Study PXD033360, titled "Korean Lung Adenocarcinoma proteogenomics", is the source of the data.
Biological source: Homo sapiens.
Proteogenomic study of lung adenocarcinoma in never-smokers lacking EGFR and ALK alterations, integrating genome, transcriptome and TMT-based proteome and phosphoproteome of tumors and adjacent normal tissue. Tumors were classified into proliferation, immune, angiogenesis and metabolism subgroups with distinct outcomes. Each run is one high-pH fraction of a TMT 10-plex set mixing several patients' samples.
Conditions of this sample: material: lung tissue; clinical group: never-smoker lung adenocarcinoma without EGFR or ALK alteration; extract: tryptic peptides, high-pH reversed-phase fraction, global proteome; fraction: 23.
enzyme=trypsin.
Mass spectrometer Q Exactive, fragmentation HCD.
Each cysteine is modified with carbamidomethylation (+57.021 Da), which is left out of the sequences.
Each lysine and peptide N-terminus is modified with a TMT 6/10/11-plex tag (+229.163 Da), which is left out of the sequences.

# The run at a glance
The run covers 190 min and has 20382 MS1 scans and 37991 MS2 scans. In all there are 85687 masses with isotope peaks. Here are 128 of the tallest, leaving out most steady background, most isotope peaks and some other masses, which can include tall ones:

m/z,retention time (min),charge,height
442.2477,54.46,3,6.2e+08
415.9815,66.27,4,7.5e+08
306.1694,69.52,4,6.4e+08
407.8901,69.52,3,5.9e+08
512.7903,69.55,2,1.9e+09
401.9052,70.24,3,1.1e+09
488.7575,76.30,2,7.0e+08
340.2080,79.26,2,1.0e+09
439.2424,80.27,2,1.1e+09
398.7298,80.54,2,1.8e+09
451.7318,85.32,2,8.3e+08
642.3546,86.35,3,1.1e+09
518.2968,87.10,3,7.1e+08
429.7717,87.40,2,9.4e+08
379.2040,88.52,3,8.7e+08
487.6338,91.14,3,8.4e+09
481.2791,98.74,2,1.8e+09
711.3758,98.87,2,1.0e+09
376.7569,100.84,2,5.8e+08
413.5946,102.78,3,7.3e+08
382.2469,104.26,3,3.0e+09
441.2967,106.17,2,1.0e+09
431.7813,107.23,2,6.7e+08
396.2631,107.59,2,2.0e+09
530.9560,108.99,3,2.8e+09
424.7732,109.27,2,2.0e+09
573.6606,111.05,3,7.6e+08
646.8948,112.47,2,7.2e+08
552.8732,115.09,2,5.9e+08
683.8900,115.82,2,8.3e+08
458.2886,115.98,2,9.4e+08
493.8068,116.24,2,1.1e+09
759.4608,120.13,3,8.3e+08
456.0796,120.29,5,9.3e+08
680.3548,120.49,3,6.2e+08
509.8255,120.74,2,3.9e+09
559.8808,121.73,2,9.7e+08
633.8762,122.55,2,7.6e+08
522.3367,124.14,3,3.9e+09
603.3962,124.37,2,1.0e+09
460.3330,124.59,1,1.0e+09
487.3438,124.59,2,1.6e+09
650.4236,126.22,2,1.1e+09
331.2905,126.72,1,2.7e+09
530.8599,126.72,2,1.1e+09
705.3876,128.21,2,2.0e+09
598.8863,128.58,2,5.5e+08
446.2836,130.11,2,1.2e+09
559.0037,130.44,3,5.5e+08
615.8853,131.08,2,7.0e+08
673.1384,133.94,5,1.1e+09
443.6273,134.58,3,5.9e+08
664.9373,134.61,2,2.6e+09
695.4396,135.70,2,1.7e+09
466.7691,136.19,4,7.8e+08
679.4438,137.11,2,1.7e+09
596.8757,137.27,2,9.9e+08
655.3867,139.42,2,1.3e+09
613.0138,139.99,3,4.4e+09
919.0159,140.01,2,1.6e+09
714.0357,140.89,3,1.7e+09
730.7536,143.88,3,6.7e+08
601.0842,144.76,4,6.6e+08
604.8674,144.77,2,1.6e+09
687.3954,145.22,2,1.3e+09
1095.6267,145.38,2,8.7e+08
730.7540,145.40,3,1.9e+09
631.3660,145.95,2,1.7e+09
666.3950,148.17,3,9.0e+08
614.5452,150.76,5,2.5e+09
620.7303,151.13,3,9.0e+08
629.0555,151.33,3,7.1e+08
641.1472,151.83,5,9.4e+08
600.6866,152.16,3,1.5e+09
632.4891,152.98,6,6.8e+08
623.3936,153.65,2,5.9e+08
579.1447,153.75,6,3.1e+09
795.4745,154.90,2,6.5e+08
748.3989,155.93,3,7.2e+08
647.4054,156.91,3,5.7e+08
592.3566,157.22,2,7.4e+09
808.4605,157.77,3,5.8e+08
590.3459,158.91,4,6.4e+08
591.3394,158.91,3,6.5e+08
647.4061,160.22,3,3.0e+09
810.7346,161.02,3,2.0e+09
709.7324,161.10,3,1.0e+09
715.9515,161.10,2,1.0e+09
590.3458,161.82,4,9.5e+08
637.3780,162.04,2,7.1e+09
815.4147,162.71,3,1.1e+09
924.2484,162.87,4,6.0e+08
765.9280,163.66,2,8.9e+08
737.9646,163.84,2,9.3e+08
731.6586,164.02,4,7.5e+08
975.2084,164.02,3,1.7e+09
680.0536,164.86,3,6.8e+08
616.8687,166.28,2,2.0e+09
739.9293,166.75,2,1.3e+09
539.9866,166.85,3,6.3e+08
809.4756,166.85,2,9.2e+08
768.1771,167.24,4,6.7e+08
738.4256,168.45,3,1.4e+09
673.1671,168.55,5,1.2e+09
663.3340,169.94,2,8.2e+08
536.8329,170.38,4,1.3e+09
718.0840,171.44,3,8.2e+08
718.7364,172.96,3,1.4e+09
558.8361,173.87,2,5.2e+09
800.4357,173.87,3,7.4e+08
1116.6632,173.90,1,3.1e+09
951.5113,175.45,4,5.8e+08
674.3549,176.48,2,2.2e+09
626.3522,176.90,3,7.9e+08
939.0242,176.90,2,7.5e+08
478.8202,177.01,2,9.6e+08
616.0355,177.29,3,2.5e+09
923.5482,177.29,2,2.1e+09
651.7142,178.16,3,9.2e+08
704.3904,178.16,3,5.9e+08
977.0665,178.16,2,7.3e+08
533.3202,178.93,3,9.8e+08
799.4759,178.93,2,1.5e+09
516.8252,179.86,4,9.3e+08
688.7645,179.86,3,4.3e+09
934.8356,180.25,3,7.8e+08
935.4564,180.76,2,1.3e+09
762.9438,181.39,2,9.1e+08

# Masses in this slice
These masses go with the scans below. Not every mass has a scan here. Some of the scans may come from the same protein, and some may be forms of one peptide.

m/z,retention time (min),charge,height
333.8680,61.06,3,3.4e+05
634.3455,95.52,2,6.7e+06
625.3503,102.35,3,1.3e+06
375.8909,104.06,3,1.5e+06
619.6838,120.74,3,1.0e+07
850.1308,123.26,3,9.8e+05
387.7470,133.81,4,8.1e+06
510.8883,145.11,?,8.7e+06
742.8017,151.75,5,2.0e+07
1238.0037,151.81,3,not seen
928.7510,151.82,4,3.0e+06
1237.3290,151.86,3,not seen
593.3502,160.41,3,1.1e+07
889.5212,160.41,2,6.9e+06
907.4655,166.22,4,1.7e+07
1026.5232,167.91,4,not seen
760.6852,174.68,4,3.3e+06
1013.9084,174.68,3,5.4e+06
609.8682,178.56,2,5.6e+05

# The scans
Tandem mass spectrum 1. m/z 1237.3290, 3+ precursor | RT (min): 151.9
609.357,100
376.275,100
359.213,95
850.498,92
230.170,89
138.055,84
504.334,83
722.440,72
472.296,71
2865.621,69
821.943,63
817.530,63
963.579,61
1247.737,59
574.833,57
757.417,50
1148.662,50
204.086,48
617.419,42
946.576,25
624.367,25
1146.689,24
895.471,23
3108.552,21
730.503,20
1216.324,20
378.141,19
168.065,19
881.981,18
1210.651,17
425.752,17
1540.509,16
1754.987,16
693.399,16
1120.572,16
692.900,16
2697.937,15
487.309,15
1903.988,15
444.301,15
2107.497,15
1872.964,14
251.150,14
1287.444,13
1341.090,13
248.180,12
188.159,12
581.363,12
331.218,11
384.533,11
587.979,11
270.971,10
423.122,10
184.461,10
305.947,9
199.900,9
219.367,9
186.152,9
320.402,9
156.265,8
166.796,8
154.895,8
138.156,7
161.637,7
First choice: EIHLQIGQVHEEFINNM(ox)ANTTVESLIQK
Match confidence: secure, 98%
Marked peaks: 230.170: cleaved tag, 251.150: internal IH, 331.218: a1, 359.213: b1, 376.275: y1, 425.752: b5^2, 444.301: a2, 472.296: b2, 487.309: y2-NH3, 504.334: y2, 574.833: b8^2, 581.363: a3, 609.357: b3, 617.419: y3, 624.367: b9^2, 692.900: b10^2, 693.399: b10^2 isotope, 722.440: b4, 730.503: y4, 757.417: b11^2, 817.530: y5, 821.943: b12^2, 850.498: b5, 895.471: b13^2, 946.576: y6, 963.579: b6, 1146.689: y8, 1148.662: b8, 1247.737: b9, 1903.988: y15-NH3

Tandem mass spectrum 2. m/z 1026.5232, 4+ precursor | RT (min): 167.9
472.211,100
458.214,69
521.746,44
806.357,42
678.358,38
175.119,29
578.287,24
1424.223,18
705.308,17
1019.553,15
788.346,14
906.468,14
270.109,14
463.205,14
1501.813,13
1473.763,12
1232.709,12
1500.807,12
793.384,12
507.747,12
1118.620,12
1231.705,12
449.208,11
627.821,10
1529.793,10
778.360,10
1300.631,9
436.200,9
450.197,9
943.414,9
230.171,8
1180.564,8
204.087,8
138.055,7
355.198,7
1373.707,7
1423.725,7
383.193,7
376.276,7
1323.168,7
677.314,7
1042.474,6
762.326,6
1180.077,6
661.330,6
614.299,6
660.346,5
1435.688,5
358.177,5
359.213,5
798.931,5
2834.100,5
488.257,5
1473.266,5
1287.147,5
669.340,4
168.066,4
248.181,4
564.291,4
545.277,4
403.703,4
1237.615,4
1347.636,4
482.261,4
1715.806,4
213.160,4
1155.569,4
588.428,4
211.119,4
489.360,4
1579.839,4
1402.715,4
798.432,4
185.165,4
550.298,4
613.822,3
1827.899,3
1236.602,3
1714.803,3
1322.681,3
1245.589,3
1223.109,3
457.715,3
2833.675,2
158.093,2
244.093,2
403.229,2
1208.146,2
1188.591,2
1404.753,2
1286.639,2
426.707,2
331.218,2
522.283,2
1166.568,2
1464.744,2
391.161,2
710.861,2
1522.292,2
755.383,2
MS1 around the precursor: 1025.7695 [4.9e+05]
First choice: EEGCTHVIVTTACGSLREEIQPGDIVIIDQFIDR via the M+3 peak
Match confidence: secure, 99%
Marked peaks: 158.093: y1-NH3, 175.119: y1, 185.165: internal VI-CO, 213.160: internal VI, 230.171: cleaved tag, 244.093: internal DQ, 270.109: internal PGD, 331.218: a1, 359.213: b1, 383.193: internal PGDI, 391.161: internal DQF, 403.229: y3, 463.205: b6-H2O^2, 472.211: b6^2, 482.261: internal PGDIV, 488.257: b2, 521.746: b7^2, 545.277: b3, 550.298: y4, 578.287: b8^2, 627.821: b9^2, 660.346: y5-H2O, 661.330: y5-NH3, 669.340: b10-H2O^2, 677.314: a4, 678.358: y5, 705.308: b4, 755.383: b12-H2O^2, 778.360: a5, 788.346: b5-H2O, 793.384: y6, 806.357: b5, 906.468: y7, 943.414: b6, 1019.553: y8, 1042.474: b7, 1118.620: y9, 1155.569: b8, 1231.705: y10, 1232.709: y10 isotope, 1236.602: b20^2, 1287.147: y22^2, 1300.631: b21^2, 1322.681: y23^2, 1423.725: y25^2, 1424.223: y25^2 isotope, 1464.744: y26-NH3^2, 1473.266: y26^2, 1473.763: y26^2 isotope, 1500.807: y13, 1501.813: y13 isotope, 1529.793: y27^2

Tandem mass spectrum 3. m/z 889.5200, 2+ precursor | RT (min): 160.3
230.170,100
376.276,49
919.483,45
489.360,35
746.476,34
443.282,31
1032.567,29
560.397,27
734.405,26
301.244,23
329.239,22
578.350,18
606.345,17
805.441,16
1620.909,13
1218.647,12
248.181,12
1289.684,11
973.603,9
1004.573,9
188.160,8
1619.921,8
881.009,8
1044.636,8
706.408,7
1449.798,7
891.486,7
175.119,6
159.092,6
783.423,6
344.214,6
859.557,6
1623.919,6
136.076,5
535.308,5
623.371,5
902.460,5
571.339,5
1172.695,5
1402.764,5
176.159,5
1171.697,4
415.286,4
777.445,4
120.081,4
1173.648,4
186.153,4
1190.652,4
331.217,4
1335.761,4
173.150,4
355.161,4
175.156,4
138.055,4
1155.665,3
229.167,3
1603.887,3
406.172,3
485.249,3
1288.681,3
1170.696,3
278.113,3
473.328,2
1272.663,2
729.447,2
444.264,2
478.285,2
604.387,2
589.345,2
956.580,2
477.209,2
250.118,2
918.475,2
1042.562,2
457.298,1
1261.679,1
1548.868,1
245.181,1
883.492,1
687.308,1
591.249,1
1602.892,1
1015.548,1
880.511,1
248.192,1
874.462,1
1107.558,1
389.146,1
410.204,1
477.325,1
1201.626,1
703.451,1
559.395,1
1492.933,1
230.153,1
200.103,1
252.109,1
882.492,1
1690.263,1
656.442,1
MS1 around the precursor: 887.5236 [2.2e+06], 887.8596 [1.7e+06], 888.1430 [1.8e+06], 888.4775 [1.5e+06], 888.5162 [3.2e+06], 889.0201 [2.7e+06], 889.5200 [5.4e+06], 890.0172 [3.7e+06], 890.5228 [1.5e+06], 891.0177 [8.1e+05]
First choice: VNYQANIWALK
Match confidence: secure, 99%
Marked peaks: 136.076: imm Y, 159.092: imm W, 200.103: internal QA, 230.170: cleaved tag, 250.118: internal NY-CO, 278.113: internal NY, 301.244: a1, 329.239: b1, 376.276: y1, 406.172: internal NYQ, 415.286: a2, 443.282: b2, 477.209: internal NYQA, 485.249: internal ANIW, 489.360: y2, 560.397: y3, 578.350: a3, 606.345: b3, 706.408: a4, 729.447: y4-NH3, 734.405: b4, 746.476: y4, 777.445: a5, 805.441: b5, 859.557: y5, 880.511: precursor-H2O^2, 881.009: precursor-NH3^2, 891.486: a6, 902.460: b6-NH3, 919.483: b6, 956.580: y6-NH3, 973.603: y6, 1004.573: a7, 1015.548: b7-NH3, 1032.567: b7, 1044.636: y7, 1155.665: y8-NH3, 1172.695: y8, 1190.652: a8, 1201.626: b8-NH3, 1218.647: b8, 1272.663: b9-NH3, 1289.684: b9, 1335.761: y9, 1402.764: b10, 1449.798: y10

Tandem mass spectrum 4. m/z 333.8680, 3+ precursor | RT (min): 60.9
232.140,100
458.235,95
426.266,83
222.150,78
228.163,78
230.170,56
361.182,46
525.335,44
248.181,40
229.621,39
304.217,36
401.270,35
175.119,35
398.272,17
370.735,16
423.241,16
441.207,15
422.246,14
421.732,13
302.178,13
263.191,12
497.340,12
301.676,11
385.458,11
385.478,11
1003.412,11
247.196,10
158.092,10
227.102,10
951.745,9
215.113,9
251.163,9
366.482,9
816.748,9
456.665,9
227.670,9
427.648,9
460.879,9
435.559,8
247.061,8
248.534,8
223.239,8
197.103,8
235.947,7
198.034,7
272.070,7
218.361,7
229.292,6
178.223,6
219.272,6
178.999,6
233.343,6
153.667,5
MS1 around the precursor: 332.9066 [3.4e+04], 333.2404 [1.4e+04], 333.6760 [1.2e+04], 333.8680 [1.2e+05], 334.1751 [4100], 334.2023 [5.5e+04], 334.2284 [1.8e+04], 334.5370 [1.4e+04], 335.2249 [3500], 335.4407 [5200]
First choice: GRVPEGR
Match confidence: secure, 98%
Marked peaks: 158.092: y1-NH3, 175.119: y1, 215.113: y2-NH3, 222.150: b2^2, 227.102: internal PE, 229.621: y4^2, 230.170: cleaved tag, 232.140: y2, 361.182: y3, 426.266: b2-NH3, 441.207: y4-NH3, 458.235: y4, 525.335: b3-NH3

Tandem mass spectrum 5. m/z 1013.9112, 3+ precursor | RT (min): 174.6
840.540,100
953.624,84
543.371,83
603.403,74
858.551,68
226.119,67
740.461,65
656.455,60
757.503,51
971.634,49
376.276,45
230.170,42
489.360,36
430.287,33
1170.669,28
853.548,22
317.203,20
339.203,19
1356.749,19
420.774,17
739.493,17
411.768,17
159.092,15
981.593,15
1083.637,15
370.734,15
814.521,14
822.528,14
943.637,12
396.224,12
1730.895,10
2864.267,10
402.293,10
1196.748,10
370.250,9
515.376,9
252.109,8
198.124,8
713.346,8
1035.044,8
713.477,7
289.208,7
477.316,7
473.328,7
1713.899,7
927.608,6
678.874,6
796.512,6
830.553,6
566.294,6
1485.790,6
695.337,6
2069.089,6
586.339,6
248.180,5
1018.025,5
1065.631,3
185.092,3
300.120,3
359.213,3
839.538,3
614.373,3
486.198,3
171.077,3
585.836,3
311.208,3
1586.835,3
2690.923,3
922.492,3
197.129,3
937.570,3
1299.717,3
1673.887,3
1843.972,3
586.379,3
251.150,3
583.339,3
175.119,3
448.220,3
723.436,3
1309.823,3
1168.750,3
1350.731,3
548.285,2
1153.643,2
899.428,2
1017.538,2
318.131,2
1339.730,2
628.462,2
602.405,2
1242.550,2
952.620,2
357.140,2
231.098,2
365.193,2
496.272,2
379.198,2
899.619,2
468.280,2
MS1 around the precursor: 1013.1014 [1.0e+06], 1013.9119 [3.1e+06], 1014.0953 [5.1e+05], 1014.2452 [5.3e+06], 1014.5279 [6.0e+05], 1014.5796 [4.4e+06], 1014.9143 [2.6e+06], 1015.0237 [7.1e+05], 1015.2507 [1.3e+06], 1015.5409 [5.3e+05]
First choice: SLLLTTIPQIGSTEWSETLHNLK
Match confidence: secure, 99%
Marked peaks: 159.092: imm W, 198.124: internal PQ-CO, 226.119: internal PQ, 230.170: cleaved tag, 231.098: internal TE, 251.150: internal LH, 252.109: internal HN, 289.208: a1, 300.120: internal STE-H2O, 317.203: b1, 318.131: internal STE, 339.203: internal IPQ, 365.193: internal LHN, 370.734: y4^2, 376.276: y1, 396.224: internal PQIG, 402.293: a2, 430.287: b2, 489.360: y2, 515.376: a3, 543.371: b3, 585.836: y8^2, 586.379: y3-NH3, 603.403: y3, 628.462: a4, 656.455: b4, 678.874: y9^2, 723.436: y4-NH3, 739.493: b5-H2O, 740.461: y4, 757.503: b5, 830.553: a6, 840.540: b6-H2O, 853.548: y5, 858.551: b6, 922.492: y14^2, 937.570: y6-NH3, 943.637: a7, 953.624: b7-H2O, 971.634: b7, 1035.044: y16^2, 1065.631: y7-H2O, 1083.637: y7, 1153.643: y8-NH3, 1168.750: a9, 1170.669: y8, 1196.748: b9, 1309.823: b10, 1339.730: y9-NH3, 1356.749: y9, 1485.790: y10, 1586.835: y11, 1730.895: y13, 1843.972: y14, 2069.089: y16

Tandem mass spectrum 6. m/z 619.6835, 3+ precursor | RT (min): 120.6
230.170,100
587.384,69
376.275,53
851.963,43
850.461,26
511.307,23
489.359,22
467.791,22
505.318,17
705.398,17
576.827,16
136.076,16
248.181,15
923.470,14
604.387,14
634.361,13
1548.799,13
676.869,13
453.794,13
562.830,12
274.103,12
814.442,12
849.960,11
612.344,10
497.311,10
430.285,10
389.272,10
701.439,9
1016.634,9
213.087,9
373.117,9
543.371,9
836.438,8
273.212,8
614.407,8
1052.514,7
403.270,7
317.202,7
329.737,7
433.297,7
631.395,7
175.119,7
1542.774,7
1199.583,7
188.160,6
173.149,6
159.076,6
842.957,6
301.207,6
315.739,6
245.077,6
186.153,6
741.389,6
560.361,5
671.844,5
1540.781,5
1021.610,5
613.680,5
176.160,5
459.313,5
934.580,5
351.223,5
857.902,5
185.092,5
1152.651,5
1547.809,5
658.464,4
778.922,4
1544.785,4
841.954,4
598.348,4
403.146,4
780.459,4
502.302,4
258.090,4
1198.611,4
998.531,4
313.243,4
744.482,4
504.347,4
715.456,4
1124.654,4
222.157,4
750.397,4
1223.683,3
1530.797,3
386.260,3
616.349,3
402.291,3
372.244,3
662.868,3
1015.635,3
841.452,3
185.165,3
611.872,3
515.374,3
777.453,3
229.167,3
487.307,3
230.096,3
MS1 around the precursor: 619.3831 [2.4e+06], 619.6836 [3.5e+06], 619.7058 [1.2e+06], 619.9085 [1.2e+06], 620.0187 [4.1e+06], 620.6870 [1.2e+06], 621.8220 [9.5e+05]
First choice: AKFESMAEEK
Match confidence: secure, 99%
Marked peaks: 230.170: cleaved tag, 273.212: a1, 301.207: b1, 329.737: b2^2, 376.275: y1, 403.270: b3^2, 467.791: b4^2, 487.307: y2-H2O, 502.302: b5-H2O^2, 505.318: y2, 511.307: b5^2, 576.827: b6^2, 612.344: b7^2, 613.680: precursor-H2O^3, 616.349: y3-H2O, 634.361: y3, 658.464: b2, 676.869: b8^2, 705.398: y4, 741.389: b9^2, 778.922: y9^2, 836.438: y5, 923.470: y6, 934.580: b4, 1021.610: b5, 1052.514: y7, 1124.654: a6, 1152.651: b6, 1199.583: y8, 1223.683: b7

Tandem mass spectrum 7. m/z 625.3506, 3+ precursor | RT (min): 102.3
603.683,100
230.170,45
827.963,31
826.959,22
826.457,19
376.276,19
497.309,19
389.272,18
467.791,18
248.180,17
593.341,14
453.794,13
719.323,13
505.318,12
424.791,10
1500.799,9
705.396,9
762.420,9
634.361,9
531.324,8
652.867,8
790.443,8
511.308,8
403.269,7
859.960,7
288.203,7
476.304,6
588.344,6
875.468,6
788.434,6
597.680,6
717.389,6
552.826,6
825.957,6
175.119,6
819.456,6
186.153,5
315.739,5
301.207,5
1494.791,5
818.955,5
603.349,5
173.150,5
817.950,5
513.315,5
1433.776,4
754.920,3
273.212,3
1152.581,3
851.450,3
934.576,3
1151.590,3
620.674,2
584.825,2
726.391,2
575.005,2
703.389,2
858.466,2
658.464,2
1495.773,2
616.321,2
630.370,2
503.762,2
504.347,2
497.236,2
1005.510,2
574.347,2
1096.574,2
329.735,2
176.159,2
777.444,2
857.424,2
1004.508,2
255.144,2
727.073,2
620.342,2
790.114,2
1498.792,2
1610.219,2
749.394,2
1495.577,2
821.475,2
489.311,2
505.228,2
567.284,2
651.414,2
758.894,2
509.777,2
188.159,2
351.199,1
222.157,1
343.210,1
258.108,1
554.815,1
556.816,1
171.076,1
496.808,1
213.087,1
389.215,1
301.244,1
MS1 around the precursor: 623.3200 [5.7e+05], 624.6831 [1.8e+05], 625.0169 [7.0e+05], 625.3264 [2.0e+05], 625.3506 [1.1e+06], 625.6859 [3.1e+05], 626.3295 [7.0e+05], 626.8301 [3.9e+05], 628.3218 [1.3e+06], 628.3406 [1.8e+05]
First choice: AKFESM(ox)AEEK via the M+1 peak
Match confidence: secure, 99%
Marked peaks: 230.170: cleaved tag, 273.212: a1, 301.207: b1, 329.735: b2^2, 376.276: y1, 403.269: b3^2, 467.791: b4^2, 505.318: y2, 511.308: b5^2, 584.825: b6^2, 603.683: precursor-CH4SO^3, 620.342: b7^2, 634.361: y3, 658.464: b2, 705.396: y4, 788.434: y5-CH4SO, 875.468: y6-CH4SO, 934.576: b4, 1004.508: y7-CH4SO, 1005.510: y7-CH4SO isotope, 1433.776: b9-CH4SO

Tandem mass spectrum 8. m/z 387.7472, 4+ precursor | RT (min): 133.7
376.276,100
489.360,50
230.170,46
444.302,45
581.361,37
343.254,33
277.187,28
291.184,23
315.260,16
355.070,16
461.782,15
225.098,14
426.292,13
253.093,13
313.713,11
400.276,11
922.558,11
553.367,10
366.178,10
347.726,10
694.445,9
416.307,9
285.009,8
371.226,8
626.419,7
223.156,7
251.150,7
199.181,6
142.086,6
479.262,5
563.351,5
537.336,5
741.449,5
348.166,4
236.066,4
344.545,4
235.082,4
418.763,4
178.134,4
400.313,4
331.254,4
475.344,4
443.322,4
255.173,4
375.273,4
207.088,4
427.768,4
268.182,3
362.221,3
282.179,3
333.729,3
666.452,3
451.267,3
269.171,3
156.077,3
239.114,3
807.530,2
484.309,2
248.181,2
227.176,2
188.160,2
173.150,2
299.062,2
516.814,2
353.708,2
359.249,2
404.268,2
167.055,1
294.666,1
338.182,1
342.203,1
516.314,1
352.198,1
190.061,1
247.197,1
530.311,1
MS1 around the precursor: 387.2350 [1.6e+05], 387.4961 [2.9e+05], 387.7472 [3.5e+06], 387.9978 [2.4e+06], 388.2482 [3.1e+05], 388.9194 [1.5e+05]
First choice: LTHLIDHLK
Match confidence: secure, 99%
Marked peaks: 199.181: internal LI-CO, 223.156: internal HL-CO, 225.098: internal DH-CO, 227.176: internal LI, 230.170: cleaved tag, 239.114: internal TH, 251.150: internal HL, 253.093: internal DH, 282.179: b3-H2O^2, 291.184: b3^2, 313.713: y3^2, 315.260: a1, 342.203: internal LID, 343.254: b1, 347.726: b4^2, 352.198: internal THL, 359.249: y1-NH3, 362.221: y4-H2O^2, 366.178: internal IDH, 371.226: y4^2, 376.276: y1, 404.268: b5^2, 416.307: a2, 418.763: y5-H2O^2, 426.292: b2-H2O, 427.768: y5^2, 444.302: b2, 461.782: b6^2, 479.262: internal HLID, 484.309: y6^2, 489.360: y2, 530.311: b7^2, 553.367: a3, 563.351: b3-H2O, 581.361: b3, 626.419: y3, 666.452: a4, 694.445: b4, 741.449: y4, 807.530: b5, 922.558: b6

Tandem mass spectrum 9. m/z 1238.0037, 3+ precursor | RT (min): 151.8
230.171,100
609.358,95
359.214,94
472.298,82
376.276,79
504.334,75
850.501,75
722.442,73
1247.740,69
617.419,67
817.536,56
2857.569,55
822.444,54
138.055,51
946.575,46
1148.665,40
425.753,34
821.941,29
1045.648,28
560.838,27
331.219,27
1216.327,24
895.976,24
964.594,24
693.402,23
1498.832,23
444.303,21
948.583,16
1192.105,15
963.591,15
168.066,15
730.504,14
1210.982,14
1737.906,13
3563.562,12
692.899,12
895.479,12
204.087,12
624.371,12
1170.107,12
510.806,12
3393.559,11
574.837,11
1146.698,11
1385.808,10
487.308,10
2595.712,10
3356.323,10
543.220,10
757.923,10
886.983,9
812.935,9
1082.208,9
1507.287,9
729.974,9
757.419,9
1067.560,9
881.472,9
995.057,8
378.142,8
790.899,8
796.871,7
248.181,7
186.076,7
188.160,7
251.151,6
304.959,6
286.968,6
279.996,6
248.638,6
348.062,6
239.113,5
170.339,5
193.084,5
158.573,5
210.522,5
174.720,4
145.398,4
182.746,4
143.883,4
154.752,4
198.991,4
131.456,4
First choice: EIHLQIGQVHEEFINNM(ox)ANTTVESLIQK via the M+2 peak
Match confidence: favoured, 65%
Other contenders: EIHLQIGQVHEEFINNM(ox)AN(deam)TTVESLIQK via the M+1 peak (outside chance, 15%)
The extra dalton could be deamidation or an isotope peak.
Marked peaks (first sequence): 230.171: cleaved tag, 251.151: internal IH, 331.219: a1, 359.214: b1, 376.276: y1, 425.753: b5^2, 444.303: a2, 472.298: b2, 487.308: y2-NH3, 504.334: y2, 510.806: b7^2, 543.220: internal HEEF, 574.837: b8^2, 609.358: b3, 617.419: y3, 624.371: b9^2, 692.899: b10^2, 693.402: b10^2 isotope, 722.442: b4, 730.504: y4, 757.419: b11^2, 757.923: b11^2 isotope, 812.935: b12-H2O^2, 817.536: y5, 821.941: b12^2, 822.444: b12^2 isotope, 850.501: b5, 895.479: b13^2, 895.976: b13^2 isotope, 946.575: y6, 963.591: b6, 964.594: b6 isotope, 1045.648: y7, 1146.698: y8, 1148.665: b8, 1247.740: b9

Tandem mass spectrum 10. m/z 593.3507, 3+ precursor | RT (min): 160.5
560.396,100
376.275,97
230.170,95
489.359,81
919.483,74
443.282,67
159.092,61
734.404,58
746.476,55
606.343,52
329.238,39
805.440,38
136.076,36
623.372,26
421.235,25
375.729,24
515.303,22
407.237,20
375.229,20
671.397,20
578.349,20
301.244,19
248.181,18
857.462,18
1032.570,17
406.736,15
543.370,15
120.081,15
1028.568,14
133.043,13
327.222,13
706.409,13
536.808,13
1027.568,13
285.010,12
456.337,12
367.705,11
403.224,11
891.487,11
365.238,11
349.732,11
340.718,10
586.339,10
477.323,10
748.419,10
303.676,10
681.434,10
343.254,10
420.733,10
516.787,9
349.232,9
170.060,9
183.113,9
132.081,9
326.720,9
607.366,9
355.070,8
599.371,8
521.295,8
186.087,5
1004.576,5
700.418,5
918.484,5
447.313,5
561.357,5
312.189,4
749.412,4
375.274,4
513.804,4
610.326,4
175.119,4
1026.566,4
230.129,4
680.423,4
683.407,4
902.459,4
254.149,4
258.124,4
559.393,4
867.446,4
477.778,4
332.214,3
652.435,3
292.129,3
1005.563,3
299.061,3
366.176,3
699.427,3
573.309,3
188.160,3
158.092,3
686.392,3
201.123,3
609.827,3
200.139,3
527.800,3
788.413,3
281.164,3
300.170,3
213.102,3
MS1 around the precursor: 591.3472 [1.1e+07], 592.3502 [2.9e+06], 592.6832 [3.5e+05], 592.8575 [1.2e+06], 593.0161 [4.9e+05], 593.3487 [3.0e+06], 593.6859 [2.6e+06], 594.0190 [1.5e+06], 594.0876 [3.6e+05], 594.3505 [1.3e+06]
The same neutral mass as scan 3, in a different charge state and at about the same time. Shared peaks include scan 3's b4, b5, b6, b7, y1, y2, y3 and y4.
First choice: VNYQANIWALK
Match confidence: secure, 99%
Marked peaks: 136.076: imm Y, 158.092: internal AN-CO, 159.092: imm W, 186.087: internal AN, 230.129: internal WA-CO, 230.170: cleaved tag, 258.124: internal WA, 292.129: internal YQ, 300.170: internal IW, 301.244: a1, 329.238: b1, 376.275: y1, 443.282: b2, 489.359: y2, 543.370: y3-NH3, 560.396: y3, 578.349: a3, 606.343: b3, 706.409: a4, 734.404: b4, 746.476: y4, 788.413: b5-NH3, 805.440: b5, 891.487: a6, 902.459: b6-NH3, 919.483: b6, 1004.576: a7, 1032.570: b7

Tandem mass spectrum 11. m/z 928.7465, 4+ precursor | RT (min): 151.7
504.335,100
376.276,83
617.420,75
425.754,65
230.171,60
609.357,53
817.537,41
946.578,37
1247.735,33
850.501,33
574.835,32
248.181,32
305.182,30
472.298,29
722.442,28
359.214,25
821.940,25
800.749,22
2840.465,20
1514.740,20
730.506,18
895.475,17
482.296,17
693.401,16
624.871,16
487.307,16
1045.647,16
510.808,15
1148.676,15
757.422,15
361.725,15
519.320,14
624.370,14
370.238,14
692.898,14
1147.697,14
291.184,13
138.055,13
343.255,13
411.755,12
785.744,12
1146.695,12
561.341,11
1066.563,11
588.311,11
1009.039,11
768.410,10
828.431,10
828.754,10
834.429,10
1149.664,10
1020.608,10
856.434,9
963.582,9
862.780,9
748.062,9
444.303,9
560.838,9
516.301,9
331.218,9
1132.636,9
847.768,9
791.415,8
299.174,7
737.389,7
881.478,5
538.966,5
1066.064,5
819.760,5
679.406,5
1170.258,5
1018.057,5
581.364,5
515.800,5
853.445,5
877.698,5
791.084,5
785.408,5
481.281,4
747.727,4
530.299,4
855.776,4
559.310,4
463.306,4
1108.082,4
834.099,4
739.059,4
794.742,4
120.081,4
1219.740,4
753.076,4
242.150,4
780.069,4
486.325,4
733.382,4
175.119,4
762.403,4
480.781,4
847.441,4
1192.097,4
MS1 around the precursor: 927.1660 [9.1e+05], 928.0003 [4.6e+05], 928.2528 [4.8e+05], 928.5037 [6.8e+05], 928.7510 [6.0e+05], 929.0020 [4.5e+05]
First choice: EIHLQIGQVHEEFINNM(ox)ANTTVESLIQK via the M+2 peak
Match confidence: probable, 90%
Marked peaks: 120.081: imm F, 230.171: cleaved tag, 242.150: internal LQ, 299.174: internal QIG, 305.182: b3^2, 331.218: a1, 359.214: b1, 361.725: b4^2, 376.276: y1, 425.754: b5^2, 444.303: a2, 472.298: b2, 482.296: b6^2, 486.325: y2-H2O, 487.307: y2-NH3, 504.335: y2, 510.808: b7^2, 574.835: b8^2, 581.364: a3, 609.357: b3, 617.420: y3, 624.370: b9^2, 624.871: b9^2 isotope, 692.898: b10^2, 693.401: b10^2 isotope, 722.442: b4, 730.506: y4, 757.422: b11^2, 817.537: y5, 821.940: b12^2, 850.501: b5, 895.475: b13^2, 946.578: y6, 963.582: b6, 1009.039: b15^2, 1020.608: b7, 1045.647: y7, 1066.064: b16^2, 1066.563: b16^2 isotope, 1146.695: y8, 1147.697: y8 isotope, 1219.740: a9, 1247.735: b9

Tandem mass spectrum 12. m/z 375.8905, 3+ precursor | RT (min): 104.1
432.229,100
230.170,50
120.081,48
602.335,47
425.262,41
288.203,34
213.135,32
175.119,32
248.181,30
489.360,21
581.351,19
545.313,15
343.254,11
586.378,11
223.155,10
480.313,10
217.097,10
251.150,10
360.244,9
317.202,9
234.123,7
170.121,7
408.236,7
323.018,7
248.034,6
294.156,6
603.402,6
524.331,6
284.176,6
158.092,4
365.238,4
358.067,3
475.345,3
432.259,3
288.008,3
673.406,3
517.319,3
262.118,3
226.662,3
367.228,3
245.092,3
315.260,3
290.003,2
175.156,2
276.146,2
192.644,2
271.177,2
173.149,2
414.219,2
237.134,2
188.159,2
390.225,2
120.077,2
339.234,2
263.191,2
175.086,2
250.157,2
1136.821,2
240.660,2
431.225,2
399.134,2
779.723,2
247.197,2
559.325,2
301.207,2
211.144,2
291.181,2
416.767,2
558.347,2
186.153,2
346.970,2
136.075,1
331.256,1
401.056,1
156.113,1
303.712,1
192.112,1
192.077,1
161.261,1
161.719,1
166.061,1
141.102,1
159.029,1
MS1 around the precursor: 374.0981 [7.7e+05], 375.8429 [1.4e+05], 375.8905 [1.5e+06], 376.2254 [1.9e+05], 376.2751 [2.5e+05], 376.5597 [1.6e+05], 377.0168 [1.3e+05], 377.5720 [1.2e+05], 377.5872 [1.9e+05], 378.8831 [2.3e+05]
First choice: SDLGVHLR
Match confidence: secure, 99%
Marked peaks: 158.092: y1-NH3, 175.119: y1, 213.135: y3^2, 223.155: internal HL-CO, 230.170: cleaved tag, 237.134: internal VH, 251.150: internal HL, 271.177: y2-NH3, 288.203: y2, 291.181: y5^2, 294.156: internal GVH, 317.202: b1, 408.236: y3-NH3, 414.219: b2-H2O, 425.262: y3, 432.229: b2, 517.319: a3, 524.331: y4, 545.313: b3, 581.351: y5, 602.335: b4

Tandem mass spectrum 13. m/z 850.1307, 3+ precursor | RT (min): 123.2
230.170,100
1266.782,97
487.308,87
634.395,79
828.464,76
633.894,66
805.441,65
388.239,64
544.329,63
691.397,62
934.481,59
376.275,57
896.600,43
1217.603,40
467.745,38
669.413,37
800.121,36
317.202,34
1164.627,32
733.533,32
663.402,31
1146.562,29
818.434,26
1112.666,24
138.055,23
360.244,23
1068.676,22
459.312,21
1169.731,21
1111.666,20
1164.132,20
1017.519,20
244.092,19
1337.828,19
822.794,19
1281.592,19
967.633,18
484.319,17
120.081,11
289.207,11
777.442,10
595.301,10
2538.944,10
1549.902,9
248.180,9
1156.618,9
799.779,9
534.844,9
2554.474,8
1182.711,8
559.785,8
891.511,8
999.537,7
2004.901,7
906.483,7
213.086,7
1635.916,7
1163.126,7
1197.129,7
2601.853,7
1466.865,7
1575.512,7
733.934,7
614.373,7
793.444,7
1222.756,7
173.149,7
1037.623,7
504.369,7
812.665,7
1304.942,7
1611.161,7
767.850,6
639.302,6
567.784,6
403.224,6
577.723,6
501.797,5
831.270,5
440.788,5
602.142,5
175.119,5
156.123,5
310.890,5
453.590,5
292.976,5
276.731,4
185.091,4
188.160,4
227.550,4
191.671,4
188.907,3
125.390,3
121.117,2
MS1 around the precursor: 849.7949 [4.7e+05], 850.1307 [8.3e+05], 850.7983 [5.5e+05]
First choice: SAVGFNEM(ox)EAPTTAYKK via the M+1 peak
Match confidence: secure, 99%
Marked peaks: 120.081: imm F, 230.170: cleaved tag, 244.092: internal NE, 289.207: a1, 317.202: b1, 360.244: a2, 376.275: y1, 388.239: b2, 459.312: a3, 484.319: y4^2, 487.308: b3, 534.844: y5^2, 544.329: b4, 633.894: y7^2, 634.395: y7^2 isotope, 663.402: a5, 669.413: y8^2, 691.397: b5, 733.533: y2, 733.934: y9^2, 777.442: a6, 805.441: b6, 828.464: precursor-CH4SO^3, 891.511: internal PTTAYK, 896.600: y3, 906.483: a7, 934.481: b7, 967.633: y4, 1017.519: b8-CH4SO, 1068.676: y5, 1146.562: b9-CH4SO, 1169.731: y6, 1217.603: b10-CH4SO, 1266.782: y7, 1281.592: b10, 1337.828: y8, 1466.865: y9, 1549.902: y10-CH4SO

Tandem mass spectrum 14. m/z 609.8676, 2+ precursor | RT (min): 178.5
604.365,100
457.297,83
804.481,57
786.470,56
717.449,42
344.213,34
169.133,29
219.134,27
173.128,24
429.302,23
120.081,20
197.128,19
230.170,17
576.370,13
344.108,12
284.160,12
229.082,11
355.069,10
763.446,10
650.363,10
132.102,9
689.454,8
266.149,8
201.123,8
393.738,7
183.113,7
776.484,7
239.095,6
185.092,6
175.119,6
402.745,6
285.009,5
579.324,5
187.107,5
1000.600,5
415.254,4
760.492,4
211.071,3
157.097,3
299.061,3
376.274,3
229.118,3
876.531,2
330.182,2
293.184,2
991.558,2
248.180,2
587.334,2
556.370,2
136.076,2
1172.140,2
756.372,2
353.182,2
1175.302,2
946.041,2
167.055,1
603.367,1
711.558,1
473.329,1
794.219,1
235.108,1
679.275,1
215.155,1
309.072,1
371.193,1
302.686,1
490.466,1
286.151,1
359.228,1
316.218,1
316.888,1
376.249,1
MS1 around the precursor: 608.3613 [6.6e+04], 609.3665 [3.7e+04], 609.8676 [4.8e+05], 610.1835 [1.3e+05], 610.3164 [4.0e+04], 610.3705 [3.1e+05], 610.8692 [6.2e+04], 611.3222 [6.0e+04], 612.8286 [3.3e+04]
First choice: NIFISPVSI
Match confidence: secure, 99%
Marked peaks: 120.081: imm F, 132.102: y1, 157.097: internal SP-CO, 169.133: internal PV-CO, 185.092: internal SP, 187.107: internal VS, 197.128: internal PV, 201.123: y2-H2O, 219.134: y2, 230.170: cleaved tag, 266.149: internal SPV-H2O, 284.160: internal SPV, 316.218: a1, 344.213: b1, 371.193: internal SPVS, 415.254: y4, 429.302: a2, 457.297: b2, 576.370: a3, 587.334: b3-NH3, 604.365: b3, 689.454: a4, 717.449: b4, 776.484: a5, 786.470: b5-H2O, 804.481: b5, 1000.600: b7

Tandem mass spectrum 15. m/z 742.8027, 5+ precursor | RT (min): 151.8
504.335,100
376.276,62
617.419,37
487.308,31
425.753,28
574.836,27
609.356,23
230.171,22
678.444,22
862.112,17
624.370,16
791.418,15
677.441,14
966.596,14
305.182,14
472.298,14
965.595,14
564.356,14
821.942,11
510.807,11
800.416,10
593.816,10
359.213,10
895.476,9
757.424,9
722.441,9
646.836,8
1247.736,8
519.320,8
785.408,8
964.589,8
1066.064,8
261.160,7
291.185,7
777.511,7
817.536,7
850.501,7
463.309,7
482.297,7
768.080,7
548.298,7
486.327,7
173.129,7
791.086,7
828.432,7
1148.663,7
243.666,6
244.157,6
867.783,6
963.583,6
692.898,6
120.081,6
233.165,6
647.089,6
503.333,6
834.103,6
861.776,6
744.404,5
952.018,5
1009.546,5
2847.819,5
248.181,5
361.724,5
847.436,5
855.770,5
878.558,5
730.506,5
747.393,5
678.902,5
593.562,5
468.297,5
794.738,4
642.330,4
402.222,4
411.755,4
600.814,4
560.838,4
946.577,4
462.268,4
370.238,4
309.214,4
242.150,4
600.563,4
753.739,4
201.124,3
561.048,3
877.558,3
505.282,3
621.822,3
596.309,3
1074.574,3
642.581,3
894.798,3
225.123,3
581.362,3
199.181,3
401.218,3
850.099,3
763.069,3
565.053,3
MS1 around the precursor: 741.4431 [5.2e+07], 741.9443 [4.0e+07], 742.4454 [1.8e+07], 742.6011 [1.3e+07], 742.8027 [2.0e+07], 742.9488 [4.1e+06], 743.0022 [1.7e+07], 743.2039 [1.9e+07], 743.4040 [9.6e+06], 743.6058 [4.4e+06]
The same neutral mass as scan 1, in a different charge state and at about the same time. Recurring here: scan 1's b12^2, b13^2, y1, y2, y3, y4, y5 and y6.
First choice: EIHLQIGQVHEEFINNM(ox)ANTTVESLIQK
Match confidence: probable, 90%
Marked peaks: 120.081: imm F, 173.129: internal TV-CO, 201.124: internal TV, 230.171: cleaved tag, 233.165: internal FI-CO, 242.150: internal LQ, 244.157: y2-NH3^2, 261.160: internal FI, 305.182: b3^2, 309.214: y3^2, 359.213: b1, 361.724: b4^2, 376.276: y1, 425.753: b5^2, 462.268: b10^3, 472.298: b2, 482.297: b6^2, 486.327: y2-H2O, 487.308: y2-NH3, 504.335: y2, 505.282: b11^3, 510.807: b7^2, 548.298: b12^3, 574.836: b8^2, 581.362: a3, 609.356: b3, 617.419: y3, 624.370: b9^2, 692.898: b10^2, 722.441: b4, 730.506: y4, 757.424: b11^2, 817.536: y5, 821.942: b12^2, 850.501: b5, 895.476: b13^2, 946.577: y6, 952.018: b14^2, 963.583: b6, 1066.064: b16^2, 1148.663: b8, 1247.736: b9

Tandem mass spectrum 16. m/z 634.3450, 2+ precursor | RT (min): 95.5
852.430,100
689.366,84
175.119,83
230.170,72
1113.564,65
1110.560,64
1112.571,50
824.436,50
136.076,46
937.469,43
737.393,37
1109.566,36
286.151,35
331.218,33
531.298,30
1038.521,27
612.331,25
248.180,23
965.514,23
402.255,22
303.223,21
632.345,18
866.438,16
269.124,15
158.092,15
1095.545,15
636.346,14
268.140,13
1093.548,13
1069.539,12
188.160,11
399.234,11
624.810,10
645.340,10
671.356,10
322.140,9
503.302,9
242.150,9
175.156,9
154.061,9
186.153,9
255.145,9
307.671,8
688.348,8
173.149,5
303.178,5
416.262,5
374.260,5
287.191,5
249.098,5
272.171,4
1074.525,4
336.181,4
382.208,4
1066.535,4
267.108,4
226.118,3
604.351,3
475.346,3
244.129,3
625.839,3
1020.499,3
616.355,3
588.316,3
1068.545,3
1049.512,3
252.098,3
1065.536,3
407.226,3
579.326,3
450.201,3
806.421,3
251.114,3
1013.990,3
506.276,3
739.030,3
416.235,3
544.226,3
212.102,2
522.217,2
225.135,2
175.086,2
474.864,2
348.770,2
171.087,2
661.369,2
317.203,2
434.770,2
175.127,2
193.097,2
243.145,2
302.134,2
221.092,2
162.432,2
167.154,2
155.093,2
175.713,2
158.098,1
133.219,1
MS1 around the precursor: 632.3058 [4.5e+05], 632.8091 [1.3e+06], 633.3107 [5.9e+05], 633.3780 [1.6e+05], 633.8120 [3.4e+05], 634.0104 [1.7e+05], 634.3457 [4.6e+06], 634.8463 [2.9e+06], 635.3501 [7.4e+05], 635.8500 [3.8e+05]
First choice: TAETGYIQR
Match confidence: secure, 99%
Marked peaks: 136.076: imm Y, 158.092: y1-NH3, 175.119: y1, 193.097: internal GY-CO, 221.092: internal GY, 230.170: cleaved tag, 242.150: internal IQ, 286.151: y2-NH3, 302.134: internal AET, 303.178: y2, 303.223: a1, 322.140: internal TGY, 331.218: b1, 374.260: a2, 399.234: y3-NH3, 402.255: b2, 416.262: y3, 503.302: a3, 531.298: b3, 579.326: y4, 604.351: a4, 625.839: precursor-NH3^2, 632.345: b4, 636.346: y5, 661.369: a5, 671.356: b5-H2O, 689.366: b5, 737.393: y6, 824.436: a6, 852.430: b6, 866.438: y7, 937.469: y8, 965.514: b7

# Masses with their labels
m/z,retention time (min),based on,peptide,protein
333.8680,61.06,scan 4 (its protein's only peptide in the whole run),GRVPEGR,SIGIRR (or a close relative) (rests on one peptide)
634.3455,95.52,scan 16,TAETGYIQR,POLR2A
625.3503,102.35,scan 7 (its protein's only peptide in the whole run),AKFESM(ox)AEEK via the M+1 peak,HCLS1 (rests on one peptide)
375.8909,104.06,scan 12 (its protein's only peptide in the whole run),SDLGVHLR,CTCF (rests on one peptide)
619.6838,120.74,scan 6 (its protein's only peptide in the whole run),AKFESMAEEK,HCLS1 (rests on one peptide)
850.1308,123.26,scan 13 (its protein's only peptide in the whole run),SAVGFNEM(ox)EAPTTAYKK via the M+1 peak,HCLS1 (rests on one peptide)
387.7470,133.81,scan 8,LTHLIDHLK,PCM1
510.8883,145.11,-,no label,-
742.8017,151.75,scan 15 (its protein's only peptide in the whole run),EIHLQIGQVHEEFINNM(ox)ANTTVESLIQK,FCHO2 (rests on one peptide)
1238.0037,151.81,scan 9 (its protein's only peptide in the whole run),EIHLQIGQVHEEFINNM(ox)ANTTVESLIQK via the M+2 peak (uncertain),"FCHO2, if the peptide is right (rests on one peptide)"
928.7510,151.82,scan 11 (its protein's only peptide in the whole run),EIHLQIGQVHEEFINNM(ox)ANTTVESLIQK via the M+2 peak,FCHO2 (rests on one peptide)
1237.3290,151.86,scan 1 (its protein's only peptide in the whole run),EIHLQIGQVHEEFINNM(ox)ANTTVESLIQK,FCHO2 (rests on one peptide)
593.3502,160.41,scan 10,VNYQANIWALK,MTAP
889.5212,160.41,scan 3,VNYQANIWALK,MTAP
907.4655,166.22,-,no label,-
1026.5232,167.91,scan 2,EEGCTHVIVTTACGSLREEIQPGDIVIIDQFIDR via the M+3 peak,MTAP
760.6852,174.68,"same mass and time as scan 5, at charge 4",SLLLTTIPQIGSTEWSETLHNLK,MTAP
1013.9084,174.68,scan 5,SLLLTTIPQIGSTEWSETLHNLK,MTAP
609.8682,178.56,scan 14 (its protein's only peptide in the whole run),NIFISPVSI,SERPINA6 (rests on one peptide)

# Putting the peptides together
- Scans 2, 3, 5 and 10: 3 peptides of S-methyl-5'-thioadenosine phosphorylase (MTAP, Q13126). These scans cover residues 72-116 and 249-271 of its 283 residues.
- Scans 6, 7 and 13: 2 peptides of Hematopoietic lineage cell-specific protein (HCLS1, P14317). These scans cover residues 208-224 and 240-249 of its 486 residues.